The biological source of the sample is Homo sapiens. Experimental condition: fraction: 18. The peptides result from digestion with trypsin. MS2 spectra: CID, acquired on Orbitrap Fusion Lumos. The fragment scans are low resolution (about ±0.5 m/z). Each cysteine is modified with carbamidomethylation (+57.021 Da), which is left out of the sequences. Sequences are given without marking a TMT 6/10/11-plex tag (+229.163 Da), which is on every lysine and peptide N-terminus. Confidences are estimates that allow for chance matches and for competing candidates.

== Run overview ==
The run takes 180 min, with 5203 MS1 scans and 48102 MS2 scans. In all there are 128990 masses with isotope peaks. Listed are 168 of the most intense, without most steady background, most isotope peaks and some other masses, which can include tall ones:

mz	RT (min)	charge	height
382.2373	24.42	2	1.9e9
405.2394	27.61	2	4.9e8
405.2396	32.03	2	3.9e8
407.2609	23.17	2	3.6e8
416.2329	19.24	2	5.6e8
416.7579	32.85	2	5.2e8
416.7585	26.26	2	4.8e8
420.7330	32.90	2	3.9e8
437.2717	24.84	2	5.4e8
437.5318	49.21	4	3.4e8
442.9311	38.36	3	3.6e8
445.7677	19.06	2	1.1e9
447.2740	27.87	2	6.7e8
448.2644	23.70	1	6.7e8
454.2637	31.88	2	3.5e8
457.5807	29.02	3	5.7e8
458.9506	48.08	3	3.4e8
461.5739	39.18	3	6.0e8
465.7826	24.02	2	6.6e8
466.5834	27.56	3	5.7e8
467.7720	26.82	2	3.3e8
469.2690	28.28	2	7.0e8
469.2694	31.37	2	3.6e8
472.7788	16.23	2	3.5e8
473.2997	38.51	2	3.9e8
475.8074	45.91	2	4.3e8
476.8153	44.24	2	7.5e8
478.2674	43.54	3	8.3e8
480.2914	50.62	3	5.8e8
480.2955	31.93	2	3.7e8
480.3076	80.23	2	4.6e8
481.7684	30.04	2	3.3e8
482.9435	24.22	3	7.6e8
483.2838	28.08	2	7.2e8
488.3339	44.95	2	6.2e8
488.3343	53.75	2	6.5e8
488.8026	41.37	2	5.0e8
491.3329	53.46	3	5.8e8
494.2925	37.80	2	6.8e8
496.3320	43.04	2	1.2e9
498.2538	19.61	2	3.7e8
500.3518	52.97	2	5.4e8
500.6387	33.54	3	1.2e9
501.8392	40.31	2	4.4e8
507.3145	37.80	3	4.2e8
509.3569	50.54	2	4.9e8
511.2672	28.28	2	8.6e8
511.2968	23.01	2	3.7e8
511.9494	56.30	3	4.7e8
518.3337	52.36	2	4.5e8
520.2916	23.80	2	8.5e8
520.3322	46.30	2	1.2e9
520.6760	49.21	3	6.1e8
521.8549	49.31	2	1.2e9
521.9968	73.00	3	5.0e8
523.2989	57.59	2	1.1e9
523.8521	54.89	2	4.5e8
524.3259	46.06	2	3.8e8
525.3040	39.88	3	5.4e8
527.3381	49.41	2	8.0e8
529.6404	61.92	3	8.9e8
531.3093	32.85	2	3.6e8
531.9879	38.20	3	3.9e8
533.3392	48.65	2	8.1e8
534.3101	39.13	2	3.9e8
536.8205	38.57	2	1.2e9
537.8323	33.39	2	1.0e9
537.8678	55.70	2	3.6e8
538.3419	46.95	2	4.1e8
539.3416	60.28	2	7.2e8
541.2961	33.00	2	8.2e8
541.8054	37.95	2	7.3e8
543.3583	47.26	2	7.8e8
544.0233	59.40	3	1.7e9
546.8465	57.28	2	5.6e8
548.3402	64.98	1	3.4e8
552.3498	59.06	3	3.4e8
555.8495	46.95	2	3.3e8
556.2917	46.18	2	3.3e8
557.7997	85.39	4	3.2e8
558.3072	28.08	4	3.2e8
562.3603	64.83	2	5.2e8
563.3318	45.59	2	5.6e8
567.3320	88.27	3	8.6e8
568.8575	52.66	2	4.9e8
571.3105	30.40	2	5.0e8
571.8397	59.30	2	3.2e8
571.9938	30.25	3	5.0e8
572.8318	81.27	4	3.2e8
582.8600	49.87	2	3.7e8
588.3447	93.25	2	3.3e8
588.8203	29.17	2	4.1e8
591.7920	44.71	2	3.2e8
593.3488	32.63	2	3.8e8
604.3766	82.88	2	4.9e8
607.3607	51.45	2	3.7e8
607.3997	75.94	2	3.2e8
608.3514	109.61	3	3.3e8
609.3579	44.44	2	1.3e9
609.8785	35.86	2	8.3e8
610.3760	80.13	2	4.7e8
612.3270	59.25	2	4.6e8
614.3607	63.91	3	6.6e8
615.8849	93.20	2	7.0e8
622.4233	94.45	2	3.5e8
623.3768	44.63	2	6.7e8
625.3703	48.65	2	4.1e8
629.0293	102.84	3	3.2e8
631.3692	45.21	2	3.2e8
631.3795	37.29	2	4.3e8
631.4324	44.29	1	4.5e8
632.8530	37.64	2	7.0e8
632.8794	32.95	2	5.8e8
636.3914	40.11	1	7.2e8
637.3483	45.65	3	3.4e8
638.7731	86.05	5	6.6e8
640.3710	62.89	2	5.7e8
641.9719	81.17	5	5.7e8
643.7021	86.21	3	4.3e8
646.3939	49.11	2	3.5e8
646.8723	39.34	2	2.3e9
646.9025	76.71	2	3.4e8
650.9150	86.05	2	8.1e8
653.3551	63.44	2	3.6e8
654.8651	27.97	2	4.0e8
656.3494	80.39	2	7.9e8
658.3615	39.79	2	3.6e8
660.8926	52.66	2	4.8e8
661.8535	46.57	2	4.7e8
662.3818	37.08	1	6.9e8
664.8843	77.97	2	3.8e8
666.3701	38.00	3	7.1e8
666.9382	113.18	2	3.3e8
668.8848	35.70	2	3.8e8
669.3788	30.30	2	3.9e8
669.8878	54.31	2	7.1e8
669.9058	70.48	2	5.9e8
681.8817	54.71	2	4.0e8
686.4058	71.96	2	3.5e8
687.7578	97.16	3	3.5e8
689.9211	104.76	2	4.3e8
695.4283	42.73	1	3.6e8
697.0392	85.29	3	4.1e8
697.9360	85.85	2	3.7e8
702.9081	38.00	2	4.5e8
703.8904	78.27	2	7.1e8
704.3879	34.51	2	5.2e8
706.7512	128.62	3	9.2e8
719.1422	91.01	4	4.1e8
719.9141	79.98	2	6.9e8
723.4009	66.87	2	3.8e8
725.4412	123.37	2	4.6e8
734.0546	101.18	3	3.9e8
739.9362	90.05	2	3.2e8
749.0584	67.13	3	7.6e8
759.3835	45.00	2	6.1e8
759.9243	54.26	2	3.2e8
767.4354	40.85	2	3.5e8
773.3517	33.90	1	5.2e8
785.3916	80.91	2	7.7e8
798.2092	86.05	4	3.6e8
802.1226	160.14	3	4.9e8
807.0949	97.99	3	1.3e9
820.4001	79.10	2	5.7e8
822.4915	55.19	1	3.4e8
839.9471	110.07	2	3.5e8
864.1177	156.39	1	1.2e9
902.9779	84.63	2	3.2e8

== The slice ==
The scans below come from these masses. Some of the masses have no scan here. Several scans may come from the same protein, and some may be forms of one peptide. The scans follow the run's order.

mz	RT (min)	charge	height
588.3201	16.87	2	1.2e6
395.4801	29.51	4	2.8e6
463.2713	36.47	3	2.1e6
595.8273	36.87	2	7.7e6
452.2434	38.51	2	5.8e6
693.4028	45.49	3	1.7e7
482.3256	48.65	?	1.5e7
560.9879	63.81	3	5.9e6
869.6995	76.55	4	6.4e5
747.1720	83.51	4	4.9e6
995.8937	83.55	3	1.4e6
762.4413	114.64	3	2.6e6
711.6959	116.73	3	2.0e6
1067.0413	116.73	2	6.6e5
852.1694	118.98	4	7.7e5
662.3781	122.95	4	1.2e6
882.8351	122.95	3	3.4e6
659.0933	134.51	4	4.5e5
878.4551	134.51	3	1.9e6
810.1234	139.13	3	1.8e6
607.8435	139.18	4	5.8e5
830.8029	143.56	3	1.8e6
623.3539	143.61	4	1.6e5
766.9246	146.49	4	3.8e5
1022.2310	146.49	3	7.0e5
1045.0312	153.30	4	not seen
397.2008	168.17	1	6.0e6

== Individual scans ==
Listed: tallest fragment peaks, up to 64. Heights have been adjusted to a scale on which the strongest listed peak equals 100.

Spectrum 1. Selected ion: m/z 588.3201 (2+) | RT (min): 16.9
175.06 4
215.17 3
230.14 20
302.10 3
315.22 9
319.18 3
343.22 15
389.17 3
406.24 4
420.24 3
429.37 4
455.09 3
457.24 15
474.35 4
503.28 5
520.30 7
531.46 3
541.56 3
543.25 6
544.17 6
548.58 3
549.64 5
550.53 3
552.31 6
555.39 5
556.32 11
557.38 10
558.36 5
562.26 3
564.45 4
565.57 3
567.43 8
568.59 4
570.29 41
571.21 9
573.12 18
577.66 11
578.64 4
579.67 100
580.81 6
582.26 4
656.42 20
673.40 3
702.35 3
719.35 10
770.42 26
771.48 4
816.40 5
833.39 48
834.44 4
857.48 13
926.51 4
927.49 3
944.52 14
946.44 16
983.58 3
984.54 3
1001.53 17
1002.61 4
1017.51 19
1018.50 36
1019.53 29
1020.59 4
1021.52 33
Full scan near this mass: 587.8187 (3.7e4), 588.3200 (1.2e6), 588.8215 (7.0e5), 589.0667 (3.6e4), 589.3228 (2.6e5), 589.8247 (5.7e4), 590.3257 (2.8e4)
Assigned peaks:
579.67	p-H2O 2+
833.39	y8
770.42	b5
656.42	b4
1001.53	b8
457.24	b2
343.22	b1
944.52	b7
857.48	b6
719.35	y7
315.22	a1
567.43	b3-H2O
520.30	y5
503.28	y5-NH3
816.40	y8-NH3
429.37	a2
568.59	b3-H2O isotope
406.24	y4
175.06	y1
926.51	b7-H2O
1002.61	b8 isotope
834.44	y8 isotope
771.48	b5 isotope
389.17	y4-NH3
702.35	y7-NH3
215.17	y2-NH3
319.18	y3
302.10	y3-NH3
984.54	b8-NH3
983.58	b8-H2O
Matches:
- LNQANSSGR: 99%
From: Centrosomal protein of 41 kDa (CEP41, Q9BYV8)

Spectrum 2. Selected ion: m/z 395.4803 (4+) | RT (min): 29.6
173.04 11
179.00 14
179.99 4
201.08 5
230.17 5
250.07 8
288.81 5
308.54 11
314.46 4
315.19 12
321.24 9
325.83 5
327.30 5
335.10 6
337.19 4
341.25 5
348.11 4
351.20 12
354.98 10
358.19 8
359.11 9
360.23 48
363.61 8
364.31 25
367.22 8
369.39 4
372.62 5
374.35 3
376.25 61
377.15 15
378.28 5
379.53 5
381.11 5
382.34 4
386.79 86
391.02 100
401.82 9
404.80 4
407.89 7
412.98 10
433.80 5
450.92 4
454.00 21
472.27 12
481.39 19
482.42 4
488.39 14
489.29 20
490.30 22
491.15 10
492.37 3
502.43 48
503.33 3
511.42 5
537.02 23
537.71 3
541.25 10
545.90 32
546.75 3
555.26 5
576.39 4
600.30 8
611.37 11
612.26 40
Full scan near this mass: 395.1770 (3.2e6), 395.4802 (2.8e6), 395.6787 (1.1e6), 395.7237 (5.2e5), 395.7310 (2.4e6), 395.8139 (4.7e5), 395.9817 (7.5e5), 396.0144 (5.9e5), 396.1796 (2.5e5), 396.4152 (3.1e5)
Assigned peaks:
391.02	p-H2O 4+
376.25	y1
502.43	b6 2+
360.23	b4-H2O 2+
545.90	b7 2+
490.30	y6 2+
489.29	y2
377.15	y1 isotope
472.27	b2
359.11	b1
600.30	b3
576.39	y3
Matches:
- ELQHEHSLK: 99%
From: Protocadherin Fat 1 (FAT1, Q14517)

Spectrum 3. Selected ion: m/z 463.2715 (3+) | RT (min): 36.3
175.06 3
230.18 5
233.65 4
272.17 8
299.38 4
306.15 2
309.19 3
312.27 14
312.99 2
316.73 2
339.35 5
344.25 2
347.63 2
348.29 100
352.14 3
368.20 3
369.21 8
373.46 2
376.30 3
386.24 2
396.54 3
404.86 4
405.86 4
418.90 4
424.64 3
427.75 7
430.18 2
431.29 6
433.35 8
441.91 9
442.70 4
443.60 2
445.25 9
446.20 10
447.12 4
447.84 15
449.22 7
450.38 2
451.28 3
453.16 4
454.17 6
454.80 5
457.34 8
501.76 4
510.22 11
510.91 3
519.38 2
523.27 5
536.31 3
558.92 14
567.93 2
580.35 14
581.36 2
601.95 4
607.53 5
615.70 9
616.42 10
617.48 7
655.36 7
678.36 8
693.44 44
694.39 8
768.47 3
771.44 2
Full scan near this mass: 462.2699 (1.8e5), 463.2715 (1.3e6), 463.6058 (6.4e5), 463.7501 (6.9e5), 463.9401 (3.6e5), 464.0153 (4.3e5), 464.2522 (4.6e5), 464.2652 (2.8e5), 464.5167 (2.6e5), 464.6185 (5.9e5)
Assigned peaks:
348.29	b4 2+
693.44	y7
580.35	y6 or b3
558.92	b9 2+
510.22	b8 2+
369.21	y3
694.39	y7 isotope
678.36	b4-NH3
272.17	y2
449.22	y4-NH3
523.27	y5
175.06	y1
386.24	b1
450.38	y4-NH3 isotope
Matches:
- RPPDLGGPPPR: 99%
From: Disco-interacting protein 2 homolog A (DIP2A, Q14689)

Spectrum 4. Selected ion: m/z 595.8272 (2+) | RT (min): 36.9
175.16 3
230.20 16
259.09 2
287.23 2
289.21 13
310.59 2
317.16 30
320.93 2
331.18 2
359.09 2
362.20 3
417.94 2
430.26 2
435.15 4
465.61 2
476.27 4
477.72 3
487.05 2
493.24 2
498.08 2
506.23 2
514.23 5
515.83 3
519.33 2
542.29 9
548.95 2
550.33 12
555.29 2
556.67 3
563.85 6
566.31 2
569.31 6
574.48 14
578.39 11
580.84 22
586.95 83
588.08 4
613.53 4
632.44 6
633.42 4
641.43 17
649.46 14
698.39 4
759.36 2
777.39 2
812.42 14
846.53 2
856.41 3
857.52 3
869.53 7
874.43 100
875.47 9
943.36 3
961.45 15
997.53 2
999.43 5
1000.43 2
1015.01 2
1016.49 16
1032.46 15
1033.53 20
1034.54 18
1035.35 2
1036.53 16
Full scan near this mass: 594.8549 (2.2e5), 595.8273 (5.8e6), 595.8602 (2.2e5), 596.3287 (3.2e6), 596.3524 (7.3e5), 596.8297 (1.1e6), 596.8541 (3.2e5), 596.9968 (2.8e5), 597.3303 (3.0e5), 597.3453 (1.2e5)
Assigned peaks:
874.43	y8
586.95	p-H2O 2+
317.16	b1
641.43	b4
1016.49	b8
649.46	y6
812.42	b6
289.21	a1
550.33	y5
542.29	b3
875.47	y8 isotope
869.53	b7
514.23	a3
999.43	b8-NH3
476.27	y4-NH3
698.39	b5
175.16	y1
856.41	y8-H2O
362.20	y3-NH3
1000.43	b8-NH3 isotope
759.36	y7-H2O
777.39	y7
493.24	y4
Matches:
- SPQVGNGFR: 99%
From: Protocadherin Fat 1 (FAT1, Q14517)

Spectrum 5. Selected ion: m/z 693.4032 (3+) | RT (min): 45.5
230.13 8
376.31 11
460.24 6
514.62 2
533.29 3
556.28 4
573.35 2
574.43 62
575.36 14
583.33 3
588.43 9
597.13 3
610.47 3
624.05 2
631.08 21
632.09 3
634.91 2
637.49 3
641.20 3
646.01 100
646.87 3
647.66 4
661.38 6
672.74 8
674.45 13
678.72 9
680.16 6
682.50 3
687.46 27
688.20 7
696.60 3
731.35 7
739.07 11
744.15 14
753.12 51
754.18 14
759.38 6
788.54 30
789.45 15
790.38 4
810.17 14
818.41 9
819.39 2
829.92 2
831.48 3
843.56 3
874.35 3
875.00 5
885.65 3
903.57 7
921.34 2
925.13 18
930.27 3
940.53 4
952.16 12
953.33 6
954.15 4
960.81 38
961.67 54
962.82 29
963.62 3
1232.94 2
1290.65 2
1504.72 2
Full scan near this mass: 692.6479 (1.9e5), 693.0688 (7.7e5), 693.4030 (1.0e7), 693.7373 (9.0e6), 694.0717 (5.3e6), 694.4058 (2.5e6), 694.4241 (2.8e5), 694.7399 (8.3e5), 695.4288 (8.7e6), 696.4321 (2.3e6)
Assigned peaks:
646.01	b7 2+
574.43	y3
753.12	b9 2+
788.54	y5
687.46	y4
631.08	y7 2+
789.45	y5 isotope
810.17	y10 2+
744.15	b9-H2O 2+
575.36	y3 isotope
376.31	y1
588.43	b6 2+
818.41	b5
903.57	y6
661.38	a4
759.38	y9 2+
460.24	b2
885.65	y6-H2O
533.29	a3
696.60	b8 2+
1290.65	b7
1504.72	b9
819.39	b5 isotope
Matches:
- TETQEKN[Deamidated]TLPTK: 99%
From: Thymosin beta-10 (TMSB10, P63313)

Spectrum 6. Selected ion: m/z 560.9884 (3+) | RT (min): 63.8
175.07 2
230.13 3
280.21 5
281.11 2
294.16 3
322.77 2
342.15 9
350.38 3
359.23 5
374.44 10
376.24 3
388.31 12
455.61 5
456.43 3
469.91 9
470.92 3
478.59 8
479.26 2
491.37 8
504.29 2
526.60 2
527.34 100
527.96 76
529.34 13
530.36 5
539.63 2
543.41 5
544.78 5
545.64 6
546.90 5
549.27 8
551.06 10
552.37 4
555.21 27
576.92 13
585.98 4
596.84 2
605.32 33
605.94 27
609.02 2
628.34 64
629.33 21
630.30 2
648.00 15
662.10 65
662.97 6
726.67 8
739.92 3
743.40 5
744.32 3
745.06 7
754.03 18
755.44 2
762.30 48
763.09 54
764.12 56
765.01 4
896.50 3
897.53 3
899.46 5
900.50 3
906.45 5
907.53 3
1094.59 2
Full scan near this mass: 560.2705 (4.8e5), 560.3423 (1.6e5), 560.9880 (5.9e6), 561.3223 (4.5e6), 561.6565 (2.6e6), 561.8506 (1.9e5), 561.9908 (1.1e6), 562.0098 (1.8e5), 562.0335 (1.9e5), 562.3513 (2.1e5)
Assigned peaks:
527.34	b5 2+
662.10	b8 2+
628.34	y6
605.32	b7 2+
555.21	p-H2O 3+
629.33	y6 isotope
754.03	b10 2+
576.92	b6 2+
529.34	y5
388.31	b3 2+
469.91	b4 2+
342.15	y3-NH3
906.45	y8
743.40	y7
359.23	y3
530.36	y5 isotope
907.53	y8 isotope
175.07	y1
1094.59	y10
322.77	b2 2+
Matches:
- KGMYDVGLPSR: 99%
From: UDP-N-acetylhexosamine pyrophosphorylase (UAP1, Q16222)

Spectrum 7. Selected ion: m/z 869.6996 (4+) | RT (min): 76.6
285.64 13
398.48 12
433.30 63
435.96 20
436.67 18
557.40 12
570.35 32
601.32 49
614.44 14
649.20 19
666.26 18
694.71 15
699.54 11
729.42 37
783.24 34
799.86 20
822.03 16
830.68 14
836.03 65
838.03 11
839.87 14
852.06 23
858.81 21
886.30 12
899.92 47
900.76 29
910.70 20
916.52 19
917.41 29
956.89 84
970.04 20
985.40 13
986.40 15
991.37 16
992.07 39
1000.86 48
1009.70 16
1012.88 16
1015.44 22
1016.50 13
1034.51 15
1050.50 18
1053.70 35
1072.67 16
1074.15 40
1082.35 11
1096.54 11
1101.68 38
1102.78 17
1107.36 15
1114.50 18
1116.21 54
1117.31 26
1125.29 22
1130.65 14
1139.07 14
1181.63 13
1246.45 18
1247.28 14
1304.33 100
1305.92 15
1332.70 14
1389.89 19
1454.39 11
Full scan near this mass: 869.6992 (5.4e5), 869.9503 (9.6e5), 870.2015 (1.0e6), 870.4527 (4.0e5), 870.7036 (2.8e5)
Assigned peaks:
956.89	b14 2+
433.30	y2
1116.21	b17-H2O 2+
601.32	b7 2+
899.92	b13 2+
729.42	b5
783.24	y12 2+
570.35	y3
1015.44	b24 3+
1125.29	b17 2+
799.86	b11 2+
435.96	y6 2+
1246.45	b19 2+
1114.50	y8
1072.67	b16-H2O 2+
694.71	b9 2+
1034.51	b25 3+
614.44	b4
839.87	y13 2+
1181.63	b18 2+
285.64	y3 2+
985.40	y7
1096.54	y8-H2O
699.54	y4
Matches:
- VIATDKDEGPNAEISYSIEDGNEHGK: 99%
From: Protocadherin Fat 1 (FAT1, Q14517)

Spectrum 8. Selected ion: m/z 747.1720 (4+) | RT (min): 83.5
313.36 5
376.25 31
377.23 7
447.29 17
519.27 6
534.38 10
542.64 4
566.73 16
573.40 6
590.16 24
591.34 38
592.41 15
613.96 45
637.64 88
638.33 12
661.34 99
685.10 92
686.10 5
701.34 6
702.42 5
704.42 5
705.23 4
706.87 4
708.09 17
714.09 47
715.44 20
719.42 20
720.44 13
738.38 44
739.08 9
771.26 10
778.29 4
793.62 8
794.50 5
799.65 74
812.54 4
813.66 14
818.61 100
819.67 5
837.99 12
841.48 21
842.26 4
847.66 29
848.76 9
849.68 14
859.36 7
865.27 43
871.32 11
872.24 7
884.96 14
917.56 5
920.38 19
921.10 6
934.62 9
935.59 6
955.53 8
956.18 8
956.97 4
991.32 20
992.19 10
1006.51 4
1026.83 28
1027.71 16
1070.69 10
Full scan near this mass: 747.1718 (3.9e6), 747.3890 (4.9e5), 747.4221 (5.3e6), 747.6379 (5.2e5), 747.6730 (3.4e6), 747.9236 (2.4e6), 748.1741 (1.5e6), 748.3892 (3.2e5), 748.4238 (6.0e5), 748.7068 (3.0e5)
Assigned peaks:
591.34	y4
376.25	y1
1026.83	b18 2+
719.42	y5
991.32	b17 2+
920.38	b15 2+
447.29	y2
592.41	y4 isotope
884.96	b14 2+
813.66	b12 2+
534.38	y3
934.62	y7
955.53	b16 2+
377.23	y1 isotope
935.59	y7 isotope
573.40	y4-H2O
701.34	y5-H2O
917.56	y7-NH3
706.87	b9 2+
Matches:
- DKLAQQQAAAAAAAAAAASQQGSAK: 99%
From: F-box-like/WD repeat-containing protein TBL1XR1 (TBL1XR1, Q9BZK7)

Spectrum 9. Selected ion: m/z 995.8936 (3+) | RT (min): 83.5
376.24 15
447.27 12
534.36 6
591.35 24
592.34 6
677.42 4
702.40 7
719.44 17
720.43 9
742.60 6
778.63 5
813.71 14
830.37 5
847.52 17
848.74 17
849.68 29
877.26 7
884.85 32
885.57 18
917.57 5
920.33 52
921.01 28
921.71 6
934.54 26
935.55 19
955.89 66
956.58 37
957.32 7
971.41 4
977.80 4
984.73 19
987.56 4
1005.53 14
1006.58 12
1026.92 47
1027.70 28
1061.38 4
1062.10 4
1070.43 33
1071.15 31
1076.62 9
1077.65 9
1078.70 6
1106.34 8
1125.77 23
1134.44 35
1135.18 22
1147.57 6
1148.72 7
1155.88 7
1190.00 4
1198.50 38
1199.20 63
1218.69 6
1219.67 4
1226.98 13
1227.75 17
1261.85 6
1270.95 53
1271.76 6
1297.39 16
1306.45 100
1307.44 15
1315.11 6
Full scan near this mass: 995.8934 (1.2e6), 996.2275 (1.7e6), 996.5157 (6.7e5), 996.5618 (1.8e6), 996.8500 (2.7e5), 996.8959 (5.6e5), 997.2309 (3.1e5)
The same neutral mass as scan 8, at another charge and at about the same time. The peaks in common include that scan's b16 2+, b18 2+, y1, y2, y3, y4, y5 and y7.
Assigned peaks:
955.89	b16 2+
920.33	b15 2+
1026.92	b18 2+
1198.50	b21 2+
1134.44	b20 2+
1070.43	b19 2+
884.85	b14 2+
934.54	y7
591.35	y4
935.55	y7 isotope
847.52	y6
719.44	y5
376.24	y1
1005.53	y8
813.71	b12 2+
1226.98	b22 2+
447.27	y2
720.43	y5 isotope
1076.62	y9
592.34	y4 isotope
1218.69	y11
534.36	y3
1147.57	y10
742.60	b10 2+
917.57	y7-NH3
1219.67	y11 isotope
987.56	y8-H2O
Matches:
- DKLAQQQAAAAAAAAAAASQQGSAK: 99%
From: F-box-like/WD repeat-containing protein TBL1XR1 (TBL1XR1, Q9BZK7)

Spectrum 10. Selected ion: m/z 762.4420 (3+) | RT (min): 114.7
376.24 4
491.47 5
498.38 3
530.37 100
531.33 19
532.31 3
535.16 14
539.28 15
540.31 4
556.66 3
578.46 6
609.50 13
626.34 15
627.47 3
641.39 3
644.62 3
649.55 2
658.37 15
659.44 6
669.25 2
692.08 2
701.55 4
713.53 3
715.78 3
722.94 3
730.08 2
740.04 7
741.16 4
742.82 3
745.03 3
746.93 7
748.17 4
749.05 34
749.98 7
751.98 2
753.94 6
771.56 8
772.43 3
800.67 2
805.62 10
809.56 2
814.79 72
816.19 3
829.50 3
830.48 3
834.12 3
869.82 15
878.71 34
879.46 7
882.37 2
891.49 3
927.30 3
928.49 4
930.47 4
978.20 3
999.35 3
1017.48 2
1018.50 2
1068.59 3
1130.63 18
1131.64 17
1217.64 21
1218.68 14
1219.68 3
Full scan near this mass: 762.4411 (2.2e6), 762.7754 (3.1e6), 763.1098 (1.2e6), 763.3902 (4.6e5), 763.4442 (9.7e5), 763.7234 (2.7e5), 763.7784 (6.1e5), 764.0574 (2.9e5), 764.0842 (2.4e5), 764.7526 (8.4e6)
Assigned peaks:
530.37	y3
814.79	b14 2+
749.05	b13-H2O 2+
878.71	b15 2+
1217.64	b10
531.33	y3 isotope
1130.63	b9
658.37	y4
626.34	y10-NH3 2+ or y10-H2O 2+
535.16	y8 2+
1218.68	b10 isotope
609.50	b10 2+
805.62	b14-H2O 2+
771.56	y5
659.44	y4 isotope
578.46	y9 2+
930.47	b7
376.24	y1
829.50	b6
1068.59	y8
641.39	y4-NH3
772.43	y5 isotope
1017.48	b8
Matches:
- SGLDLNTSLSPSLLQPGK: 99%
From: DNA endonuclease RBBP8 (RBBP8, Q99708)

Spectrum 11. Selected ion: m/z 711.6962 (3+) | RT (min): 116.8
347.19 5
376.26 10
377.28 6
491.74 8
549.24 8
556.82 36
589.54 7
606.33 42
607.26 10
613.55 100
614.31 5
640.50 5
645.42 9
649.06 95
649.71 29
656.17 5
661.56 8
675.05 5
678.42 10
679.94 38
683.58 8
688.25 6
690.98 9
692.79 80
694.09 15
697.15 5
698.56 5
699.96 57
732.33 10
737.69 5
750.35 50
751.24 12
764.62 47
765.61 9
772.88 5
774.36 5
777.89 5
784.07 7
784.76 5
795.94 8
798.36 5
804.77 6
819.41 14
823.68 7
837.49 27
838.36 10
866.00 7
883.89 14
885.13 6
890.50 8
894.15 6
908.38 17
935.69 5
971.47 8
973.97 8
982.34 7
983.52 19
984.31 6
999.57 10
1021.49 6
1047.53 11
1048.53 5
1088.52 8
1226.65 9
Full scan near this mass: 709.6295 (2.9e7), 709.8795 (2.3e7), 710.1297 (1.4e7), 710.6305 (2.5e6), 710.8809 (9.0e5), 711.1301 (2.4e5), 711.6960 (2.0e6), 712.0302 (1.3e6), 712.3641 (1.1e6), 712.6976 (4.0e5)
Assigned peaks:
613.55	b9 2+
649.06	b10 2+
692.79	b11 2+
750.35	y8
764.62	b13 2+
606.33	y6
556.82	b8 2+
837.49	y9
908.38	y10
819.41	y9-H2O
751.24	y8 isotope
999.57	b7
732.33	y8-H2O
838.36	y9 isotope
607.26	y6 isotope
683.58	b11-H2O 2+
549.24	y5
784.07	b14-H2O 2+
894.15	b16 2+
1021.49	y11
698.56	b4
Matches:
- AWNPVSDLLASGSGDSTAR: 99%
From: F-box-like/WD repeat-containing protein TBL1XR1 (TBL1XR1, Q9BZK7) (or a close relative)

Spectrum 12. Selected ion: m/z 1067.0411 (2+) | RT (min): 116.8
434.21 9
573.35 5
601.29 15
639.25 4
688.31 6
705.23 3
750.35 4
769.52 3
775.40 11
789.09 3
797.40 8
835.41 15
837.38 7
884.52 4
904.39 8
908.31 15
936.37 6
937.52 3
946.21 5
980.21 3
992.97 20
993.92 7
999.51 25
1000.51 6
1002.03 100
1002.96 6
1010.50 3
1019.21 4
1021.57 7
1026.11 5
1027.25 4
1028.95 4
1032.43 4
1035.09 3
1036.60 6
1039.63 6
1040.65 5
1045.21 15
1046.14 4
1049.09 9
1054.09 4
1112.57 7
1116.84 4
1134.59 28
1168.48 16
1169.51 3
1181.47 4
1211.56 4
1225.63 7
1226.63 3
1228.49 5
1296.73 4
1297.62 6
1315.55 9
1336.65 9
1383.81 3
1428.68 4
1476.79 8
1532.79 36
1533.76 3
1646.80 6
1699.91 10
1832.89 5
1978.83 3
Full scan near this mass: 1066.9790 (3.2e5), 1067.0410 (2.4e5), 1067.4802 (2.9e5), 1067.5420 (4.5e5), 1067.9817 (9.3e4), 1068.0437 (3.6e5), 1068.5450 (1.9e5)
The same neutral mass as scan 11, at another charge and at about the same time. The peaks in common include that scan's b7, y8, y9, y10 and y11.
Assigned peaks:
1532.79	y16
1134.59	y12
999.51	b7
908.31	y10
601.29	b3
1699.91	b15
1336.65	y14
434.21	y4
797.40	b5
837.38	y9
1225.63	b9
1112.57	b8
1021.57	y11
1000.51	b7 isotope
1646.80	y17
1832.89	y18
573.35	a3
1296.73	b10
750.35	y8
884.52	b6
769.52	a5
1383.81	b11
1533.76	y16 isotope
1226.63	b9 isotope
Matches:
- AWNPVSDLLASGSGDSTAR: 99%
From: F-box-like/WD repeat-containing protein TBL1XR1 (TBL1XR1, Q9BZK7) (or a close relative)

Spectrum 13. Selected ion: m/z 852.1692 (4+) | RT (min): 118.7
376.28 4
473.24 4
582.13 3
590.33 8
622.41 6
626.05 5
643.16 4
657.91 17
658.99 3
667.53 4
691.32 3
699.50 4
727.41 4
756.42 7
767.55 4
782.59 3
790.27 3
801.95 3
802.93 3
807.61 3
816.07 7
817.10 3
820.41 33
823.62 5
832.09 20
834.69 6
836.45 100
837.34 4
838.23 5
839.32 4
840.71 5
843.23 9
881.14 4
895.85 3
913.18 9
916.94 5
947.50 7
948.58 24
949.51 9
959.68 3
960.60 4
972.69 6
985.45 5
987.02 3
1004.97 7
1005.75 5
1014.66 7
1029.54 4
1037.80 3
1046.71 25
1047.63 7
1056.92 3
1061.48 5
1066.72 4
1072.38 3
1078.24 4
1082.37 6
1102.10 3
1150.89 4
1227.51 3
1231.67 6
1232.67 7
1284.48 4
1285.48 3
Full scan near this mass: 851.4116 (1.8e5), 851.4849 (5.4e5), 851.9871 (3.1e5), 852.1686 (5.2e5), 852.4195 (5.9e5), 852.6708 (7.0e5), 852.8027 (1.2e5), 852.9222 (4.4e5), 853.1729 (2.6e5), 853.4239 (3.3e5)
Assigned peaks: none
Matches: no peptide assigned

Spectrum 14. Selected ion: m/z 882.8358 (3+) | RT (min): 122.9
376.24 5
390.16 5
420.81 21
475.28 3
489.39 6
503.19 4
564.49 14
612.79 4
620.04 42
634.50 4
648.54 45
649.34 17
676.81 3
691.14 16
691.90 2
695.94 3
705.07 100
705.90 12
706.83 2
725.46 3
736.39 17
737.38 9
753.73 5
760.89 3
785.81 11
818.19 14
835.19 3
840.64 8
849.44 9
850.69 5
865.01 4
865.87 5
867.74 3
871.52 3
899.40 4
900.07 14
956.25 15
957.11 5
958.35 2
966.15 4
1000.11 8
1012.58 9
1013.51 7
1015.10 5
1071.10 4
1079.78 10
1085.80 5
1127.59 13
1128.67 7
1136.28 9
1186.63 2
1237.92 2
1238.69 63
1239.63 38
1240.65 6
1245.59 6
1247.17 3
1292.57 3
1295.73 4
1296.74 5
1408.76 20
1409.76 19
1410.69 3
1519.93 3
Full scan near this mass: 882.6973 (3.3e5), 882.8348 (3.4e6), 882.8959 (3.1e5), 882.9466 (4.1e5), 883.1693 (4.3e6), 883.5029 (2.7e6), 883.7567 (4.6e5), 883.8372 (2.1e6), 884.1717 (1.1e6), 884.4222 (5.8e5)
Assigned peaks:
705.07	b11 2+
1238.69	y8
648.54	b10 2+
620.04	y8 2+
1239.63	y8 isotope
420.81	b5 2+
1408.76	b11
1409.76	b11 isotope
736.39	y4
649.34	y3
956.25	b15 2+
564.49	b8 2+
818.19	b13 2+
1127.59	b8
1079.78	b17 2+
1136.28	b18 2+
737.38	y4 isotope
1012.58	y6
849.44	y5
840.64	b5
1128.67	b8 isotope
1013.51	y6 isotope
489.39	y2
376.24	y1
899.40	b14 2+
1295.73	b10
612.79	b9 2+
1519.93	y11
695.94	b11-H2O 2+
725.46	b4
Matches:
- RILIDTGEPAIPEYISCLK: 99%
From: Endoribonuclease LACTB2 (LACTB2, Q53H82)

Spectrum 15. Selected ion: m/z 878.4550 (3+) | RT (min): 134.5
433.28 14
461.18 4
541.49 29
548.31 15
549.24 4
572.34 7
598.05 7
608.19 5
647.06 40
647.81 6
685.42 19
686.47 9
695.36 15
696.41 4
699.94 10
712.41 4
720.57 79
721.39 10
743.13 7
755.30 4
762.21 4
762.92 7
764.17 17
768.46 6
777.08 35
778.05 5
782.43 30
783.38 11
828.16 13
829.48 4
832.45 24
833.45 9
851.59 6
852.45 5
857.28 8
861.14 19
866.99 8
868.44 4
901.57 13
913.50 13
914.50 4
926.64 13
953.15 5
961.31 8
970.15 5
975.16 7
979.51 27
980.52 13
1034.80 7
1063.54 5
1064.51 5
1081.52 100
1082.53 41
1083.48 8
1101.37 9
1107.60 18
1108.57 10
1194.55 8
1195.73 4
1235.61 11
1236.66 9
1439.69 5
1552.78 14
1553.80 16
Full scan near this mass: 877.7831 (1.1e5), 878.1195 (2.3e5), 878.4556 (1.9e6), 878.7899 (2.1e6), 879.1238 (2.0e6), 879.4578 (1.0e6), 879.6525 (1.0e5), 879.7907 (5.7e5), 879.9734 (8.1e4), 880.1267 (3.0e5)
Assigned peaks:
1081.52	y8
720.57	b10 2+
1082.53	y8 isotope
647.06	b9 2+
777.08	b11 2+
782.43	y5
541.49	y8 2+
979.51	b6
832.45	b5
685.42	b4
861.14	b13 2+
1107.60	b7
764.17	y12 2+
1553.80	b11 isotope
548.31	y3
695.36	y4
433.28	y2
1552.78	b11
913.50	y6
901.57	y14 2+
926.64	b14 2+
828.16	y13 2+
980.52	b6 isotope
1235.61	b8
783.38	y5 isotope
699.94	y11 2+
1108.57	b7 isotope
1101.37	b17 2+
833.45	b5 isotope
686.47	b4 isotope
1236.66	b8 isotope
1194.55	y9
975.16	y15 2+
572.34	b3
598.05	y9 2+
970.15	b15 2+
1063.54	y8-H2O
1439.69	b10
914.50	y6 isotope
696.41	y4 isotope
1195.73	y9 isotope
549.24	y3 isotope
Matches:
- ENVIFFQQGM[Oxidation]LPAMSFDGK: 99%
From: UDP-N-acetylhexosamine pyrophosphorylase (UAP1, Q16222)

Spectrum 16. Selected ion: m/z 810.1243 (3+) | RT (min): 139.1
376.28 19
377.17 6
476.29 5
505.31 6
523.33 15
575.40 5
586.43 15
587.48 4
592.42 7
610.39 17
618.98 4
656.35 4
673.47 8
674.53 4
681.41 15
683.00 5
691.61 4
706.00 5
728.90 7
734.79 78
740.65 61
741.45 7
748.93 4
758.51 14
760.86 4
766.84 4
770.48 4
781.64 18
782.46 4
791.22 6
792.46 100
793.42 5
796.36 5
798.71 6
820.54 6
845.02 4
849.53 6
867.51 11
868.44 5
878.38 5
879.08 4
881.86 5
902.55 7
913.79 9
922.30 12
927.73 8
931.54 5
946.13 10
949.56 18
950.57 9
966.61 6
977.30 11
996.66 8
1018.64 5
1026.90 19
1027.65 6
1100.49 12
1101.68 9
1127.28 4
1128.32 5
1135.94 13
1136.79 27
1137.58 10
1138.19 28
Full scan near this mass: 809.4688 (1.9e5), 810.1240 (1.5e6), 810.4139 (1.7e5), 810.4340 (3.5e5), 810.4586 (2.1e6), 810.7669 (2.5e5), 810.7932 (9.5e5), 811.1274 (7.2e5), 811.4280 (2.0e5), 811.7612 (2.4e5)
Assigned peaks:
740.65	b10 2+
376.28	y1
1026.90	y15 2+ or b15 2+
781.64	y11 2+
949.56	y6
586.43	y3
922.30	b13 2+
977.30	y14 2+
867.51	b5
950.57	y6 isotope
927.73	y13 2+
673.47	y4
966.61	b6
820.54	y5
849.53	b5-H2O
931.54	y6-H2O
868.44	b5 isotope
575.40	b3
476.29	b2
683.00	b9 2+
587.48	y3 isotope
674.53	y4 isotope
Matches:
- FVVYEVLREDEFSPLK: 99%
From: UDP-N-acetylhexosamine pyrophosphorylase (UAP1, Q16222)

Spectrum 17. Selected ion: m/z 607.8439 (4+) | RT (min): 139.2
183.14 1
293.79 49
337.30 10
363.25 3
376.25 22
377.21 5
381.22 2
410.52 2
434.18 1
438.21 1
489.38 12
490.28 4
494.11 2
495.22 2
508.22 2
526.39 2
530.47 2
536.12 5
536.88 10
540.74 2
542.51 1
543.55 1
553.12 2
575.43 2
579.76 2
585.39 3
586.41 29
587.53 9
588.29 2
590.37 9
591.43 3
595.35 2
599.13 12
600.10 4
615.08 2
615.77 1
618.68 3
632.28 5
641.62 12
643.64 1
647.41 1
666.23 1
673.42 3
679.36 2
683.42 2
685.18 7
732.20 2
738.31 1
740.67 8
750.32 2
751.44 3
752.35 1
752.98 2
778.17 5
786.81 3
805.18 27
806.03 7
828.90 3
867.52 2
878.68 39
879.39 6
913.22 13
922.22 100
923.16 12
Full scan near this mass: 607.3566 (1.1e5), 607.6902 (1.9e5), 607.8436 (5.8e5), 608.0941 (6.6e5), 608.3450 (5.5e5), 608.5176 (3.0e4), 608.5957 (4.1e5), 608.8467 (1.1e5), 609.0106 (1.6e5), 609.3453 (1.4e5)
Same neutral mass as scan 16, in a different charge state and at about the same time. Recurring here: scan 16's b3, b10 2+, b13 2+, y1, y3 and y4.
Assigned peaks:
922.22	b13 2+
293.79	y3 2+
878.68	b12 2+
586.41	y3
805.18	b11 2+
376.25	y1
913.22	b13-H2O 2+
489.38	y2
337.30	y4 2+
587.53	y3 isotope
740.67	b10 2+
490.28	y2 isotope
673.42	y4
575.43	b3
Matches:
- FVVYEVLREDEFSPLK: 99%
From: UDP-N-acetylhexosamine pyrophosphorylase (UAP1, Q16222)

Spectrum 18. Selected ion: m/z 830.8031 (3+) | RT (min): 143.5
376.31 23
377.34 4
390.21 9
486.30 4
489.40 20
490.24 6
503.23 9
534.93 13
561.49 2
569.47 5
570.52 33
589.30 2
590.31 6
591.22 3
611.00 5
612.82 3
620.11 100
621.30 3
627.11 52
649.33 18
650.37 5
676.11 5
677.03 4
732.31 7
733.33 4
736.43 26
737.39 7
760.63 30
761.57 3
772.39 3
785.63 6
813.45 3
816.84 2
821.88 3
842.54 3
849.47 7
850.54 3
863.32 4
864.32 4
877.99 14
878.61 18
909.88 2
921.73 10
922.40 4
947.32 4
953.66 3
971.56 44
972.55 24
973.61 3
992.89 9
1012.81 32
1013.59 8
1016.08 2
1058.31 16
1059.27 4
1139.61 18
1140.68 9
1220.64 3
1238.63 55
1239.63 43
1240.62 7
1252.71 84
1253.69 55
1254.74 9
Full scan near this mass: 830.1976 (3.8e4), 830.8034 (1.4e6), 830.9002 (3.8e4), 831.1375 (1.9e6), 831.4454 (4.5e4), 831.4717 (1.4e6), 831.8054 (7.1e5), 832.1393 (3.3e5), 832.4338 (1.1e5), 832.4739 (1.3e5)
Compared with scan 14, the neutral mass is about 156.10 Da lighter. Recurring here: scan 14's y1, y2, y3, y4, y5, y8 and y8 2+. Moved by the same mass, divided by the ion's charge: scan 14's b4 to 569.47 (b3 here), b8 to 971.56 (b7 here), b9 2+ to 534.93 (b8 2+ here), b10 to 1139.61 (b9 here), b10 2+ to 570.52 (b9 2+ here).
Assigned peaks:
620.11	y8 2+
1252.71	b10
1253.69	b10 isotope
1238.63	y8
627.11	b10 2+
971.56	b7
1239.63	y8 isotope
570.52	b9 2+
760.63	y11 2+
736.43	y4
972.55	b7 isotope
376.31	y1
489.40	y2
1139.61	b9
649.33	y3
1058.31	b17 2+
877.99	b14 2+
534.93	b8 2+
921.73	b15 2+
1140.68	b9 isotope
737.39	y4 isotope
849.47	y5
785.63	b5
490.24	y2 isotope
650.37	y3 isotope
569.47	b3
377.34	y1 isotope
850.54	y5 isotope
842.54	b6
1220.64	y8-H2O
Matches:
- ILIDTGEPAIPEYISCLK: 99%
From: Endoribonuclease LACTB2 (LACTB2, Q53H82)

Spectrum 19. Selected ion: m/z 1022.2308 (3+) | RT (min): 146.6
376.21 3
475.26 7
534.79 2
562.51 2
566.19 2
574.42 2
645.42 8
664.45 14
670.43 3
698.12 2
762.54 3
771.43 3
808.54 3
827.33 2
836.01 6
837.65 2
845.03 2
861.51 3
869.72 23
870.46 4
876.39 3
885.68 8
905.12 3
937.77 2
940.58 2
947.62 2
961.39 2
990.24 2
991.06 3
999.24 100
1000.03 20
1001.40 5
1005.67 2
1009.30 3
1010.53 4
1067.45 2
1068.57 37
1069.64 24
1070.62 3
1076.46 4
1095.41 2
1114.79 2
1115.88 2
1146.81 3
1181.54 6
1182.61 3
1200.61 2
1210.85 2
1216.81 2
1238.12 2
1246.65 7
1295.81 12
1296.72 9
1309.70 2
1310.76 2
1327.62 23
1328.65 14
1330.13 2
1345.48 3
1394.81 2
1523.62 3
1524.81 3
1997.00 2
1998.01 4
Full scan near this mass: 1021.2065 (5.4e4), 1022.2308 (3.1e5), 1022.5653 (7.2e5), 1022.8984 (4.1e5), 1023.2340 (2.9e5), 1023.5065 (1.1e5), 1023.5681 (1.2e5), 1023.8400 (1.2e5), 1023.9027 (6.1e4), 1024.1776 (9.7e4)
Assigned peaks:
999.24	b16 2+
1068.57	y7
1069.64	y7 isotope
869.72	y13 2+
1327.62	b10
664.45	b10 2+
1328.65	b10 isotope
1295.81	b21 2+ or y9
645.42	y4
885.68	b14 2+
475.26	y2
836.01	b13 2+
1181.54	y8
1076.46	y17 2+
1523.62	b12
1182.61	y8 isotope
876.39	b14-H2O 2+
771.43	y11 2+
376.21	y1
808.54	y5
905.12	y14 2+
670.43	b4
534.79	y7 2+
1210.85	b19 2+
1997.00	b16
1394.81	y10
Matches:
- VIVEDQNDNAPVFVNLPYYAVVK: 99%
From: Protocadherin Fat 1 (FAT1, Q14517)

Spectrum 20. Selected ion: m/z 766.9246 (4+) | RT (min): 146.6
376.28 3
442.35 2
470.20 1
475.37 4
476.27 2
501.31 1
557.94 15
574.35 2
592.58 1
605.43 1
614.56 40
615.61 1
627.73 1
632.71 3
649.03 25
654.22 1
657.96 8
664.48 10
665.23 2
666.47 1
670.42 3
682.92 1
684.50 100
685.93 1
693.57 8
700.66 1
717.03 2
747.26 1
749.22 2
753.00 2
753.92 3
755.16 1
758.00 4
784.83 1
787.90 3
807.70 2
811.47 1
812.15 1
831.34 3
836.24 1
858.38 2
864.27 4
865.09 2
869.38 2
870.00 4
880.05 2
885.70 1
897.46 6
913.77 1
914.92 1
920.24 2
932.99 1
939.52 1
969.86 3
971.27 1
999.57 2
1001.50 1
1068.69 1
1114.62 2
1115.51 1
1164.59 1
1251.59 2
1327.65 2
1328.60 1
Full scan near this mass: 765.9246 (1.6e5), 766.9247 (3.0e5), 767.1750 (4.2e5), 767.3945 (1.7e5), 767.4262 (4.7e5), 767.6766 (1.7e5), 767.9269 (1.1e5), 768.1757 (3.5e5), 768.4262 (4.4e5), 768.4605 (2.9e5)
Same neutral mass as scan 19, at another charge and at about the same time. Recurring here: that scan's b4, b10, b10 2+, y1, y2 and y13 2+.
Assigned peaks:
664.48	b10 2+
475.37	y2
376.28	y1
670.42	b4
869.38	y13 2+
1114.62	a8
1327.65	b10
1328.60	b10 isotope
Matches:
- VIVEDQNDNAPVFVNLPYYAVVK: 90%
From: Protocadherin Fat 1 (FAT1, Q14517)

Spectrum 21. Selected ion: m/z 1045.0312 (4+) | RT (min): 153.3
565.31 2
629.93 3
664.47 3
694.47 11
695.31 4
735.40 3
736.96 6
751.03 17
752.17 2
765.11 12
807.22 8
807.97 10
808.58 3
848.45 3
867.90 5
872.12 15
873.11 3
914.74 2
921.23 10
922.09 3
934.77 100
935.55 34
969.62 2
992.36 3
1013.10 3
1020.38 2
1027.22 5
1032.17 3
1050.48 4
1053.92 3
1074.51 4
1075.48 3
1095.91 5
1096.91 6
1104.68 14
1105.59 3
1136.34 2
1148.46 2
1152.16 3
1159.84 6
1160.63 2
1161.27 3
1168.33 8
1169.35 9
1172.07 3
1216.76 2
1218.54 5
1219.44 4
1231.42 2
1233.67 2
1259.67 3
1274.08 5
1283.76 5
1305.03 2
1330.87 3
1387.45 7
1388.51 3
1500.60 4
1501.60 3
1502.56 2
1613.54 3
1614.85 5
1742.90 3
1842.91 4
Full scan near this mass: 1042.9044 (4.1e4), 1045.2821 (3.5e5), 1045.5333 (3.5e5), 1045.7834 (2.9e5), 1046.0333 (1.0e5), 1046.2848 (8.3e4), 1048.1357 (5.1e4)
Assigned peaks:
934.77	y15 2+
751.03	b10 2+
872.12	b12 2+
1104.68	y18 2+
765.11	y12 2+
694.47	b9 2+ or y17 3+
1500.60	b10
1074.51	y10
1742.90	b12
848.45	y8
1075.48	y10 isotope
1501.60	b10 isotope
Matches:
- EFFVDDFEELLEVQQPDPNQPKPEGSETSVLR: 90%
From: Disco-interacting protein 2 homolog A (DIP2A, Q14689)

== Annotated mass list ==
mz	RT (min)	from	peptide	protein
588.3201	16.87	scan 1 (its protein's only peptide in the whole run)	LNQANSSGR	CEP41 (rests on one peptide)
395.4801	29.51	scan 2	ELQHEHSLK	FAT1
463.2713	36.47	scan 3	RPPDLGGPPPR	DIP2A
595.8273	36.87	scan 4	SPQVGNGFR	FAT1
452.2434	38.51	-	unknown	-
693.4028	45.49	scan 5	TETQEKN[Deamidated]TLPTK	TMSB10
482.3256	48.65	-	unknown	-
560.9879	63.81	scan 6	KGMYDVGLPSR	UAP1
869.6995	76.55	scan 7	VIATDKDEGPNAEISYSIEDGNEHGK	FAT1
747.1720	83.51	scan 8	DKLAQQQAAAAAAAAAAASQQGSAK	TBL1XR1
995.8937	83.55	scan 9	DKLAQQQAAAAAAAAAAASQQGSAK	TBL1XR1
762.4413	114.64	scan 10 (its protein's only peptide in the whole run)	SGLDLNTSLSPSLLQPGK	RBBP8 (rests on one peptide)
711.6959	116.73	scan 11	AWNPVSDLLASGSGDSTAR	TBL1XR1 (or a close relative)
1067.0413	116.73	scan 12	AWNPVSDLLASGSGDSTAR	TBL1XR1 (or a close relative)
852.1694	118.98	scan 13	unknown	-
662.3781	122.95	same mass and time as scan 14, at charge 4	RILIDTGEPAIPEYISCLK	LACTB2
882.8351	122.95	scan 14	RILIDTGEPAIPEYISCLK	LACTB2
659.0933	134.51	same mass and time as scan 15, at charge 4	ENVIFFQQGM[Oxidation]LPAMSFDGK	UAP1
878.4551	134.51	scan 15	ENVIFFQQGM[Oxidation]LPAMSFDGK	UAP1
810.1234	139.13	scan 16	FVVYEVLREDEFSPLK	UAP1
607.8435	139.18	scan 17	FVVYEVLREDEFSPLK	UAP1
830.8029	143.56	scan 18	ILIDTGEPAIPEYISCLK	LACTB2
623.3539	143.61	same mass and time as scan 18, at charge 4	ILIDTGEPAIPEYISCLK	LACTB2
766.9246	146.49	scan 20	VIVEDQNDNAPVFVNLPYYAVVK	FAT1
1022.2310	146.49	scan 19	VIVEDQNDNAPVFVNLPYYAVVK	FAT1
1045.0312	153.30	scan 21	EFFVDDFEELLEVQQPDPNQPKPEGSETSVLR	DIP2A
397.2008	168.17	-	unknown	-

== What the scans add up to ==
- Scans 2, 4, 7, 19 and 20: 4 peptides of Protocadherin Fat 1 (FAT1, Q14517). These scans cover residues 886-894, 1274-1299, 2069-2091 and 3966-3974 of its 4588 residues.
- Scans 3 and 21: 2 peptides of Disco-interacting protein 2 homolog A (DIP2A, Q14689). These scans cover residues 290-321 and 679-689 of its 1571 residues.
- Scans 6, 15, 16 and 17: 3 peptides of UDP-N-acetylhexosamine pyrophosphorylase (UAP1, Q16222). These scans cover residues 122-132, 189-207 and 392-407 of its 522 residues.
- Scans 8, 9, 11 and 12: 2 peptides of F-box-like/WD repeat-containing protein TBL1XR1 (TBL1XR1, Q9BZK7). These scans cover residues 101-125 and 176-194 of its 514 residues. 1 of the peptides could also come from a close relative.
- Scans 14 and 18: 2 peptides of Endoribonuclease LACTB2 (LACTB2, Q53H82). These scans cover residues 42-60 of its 288 residues.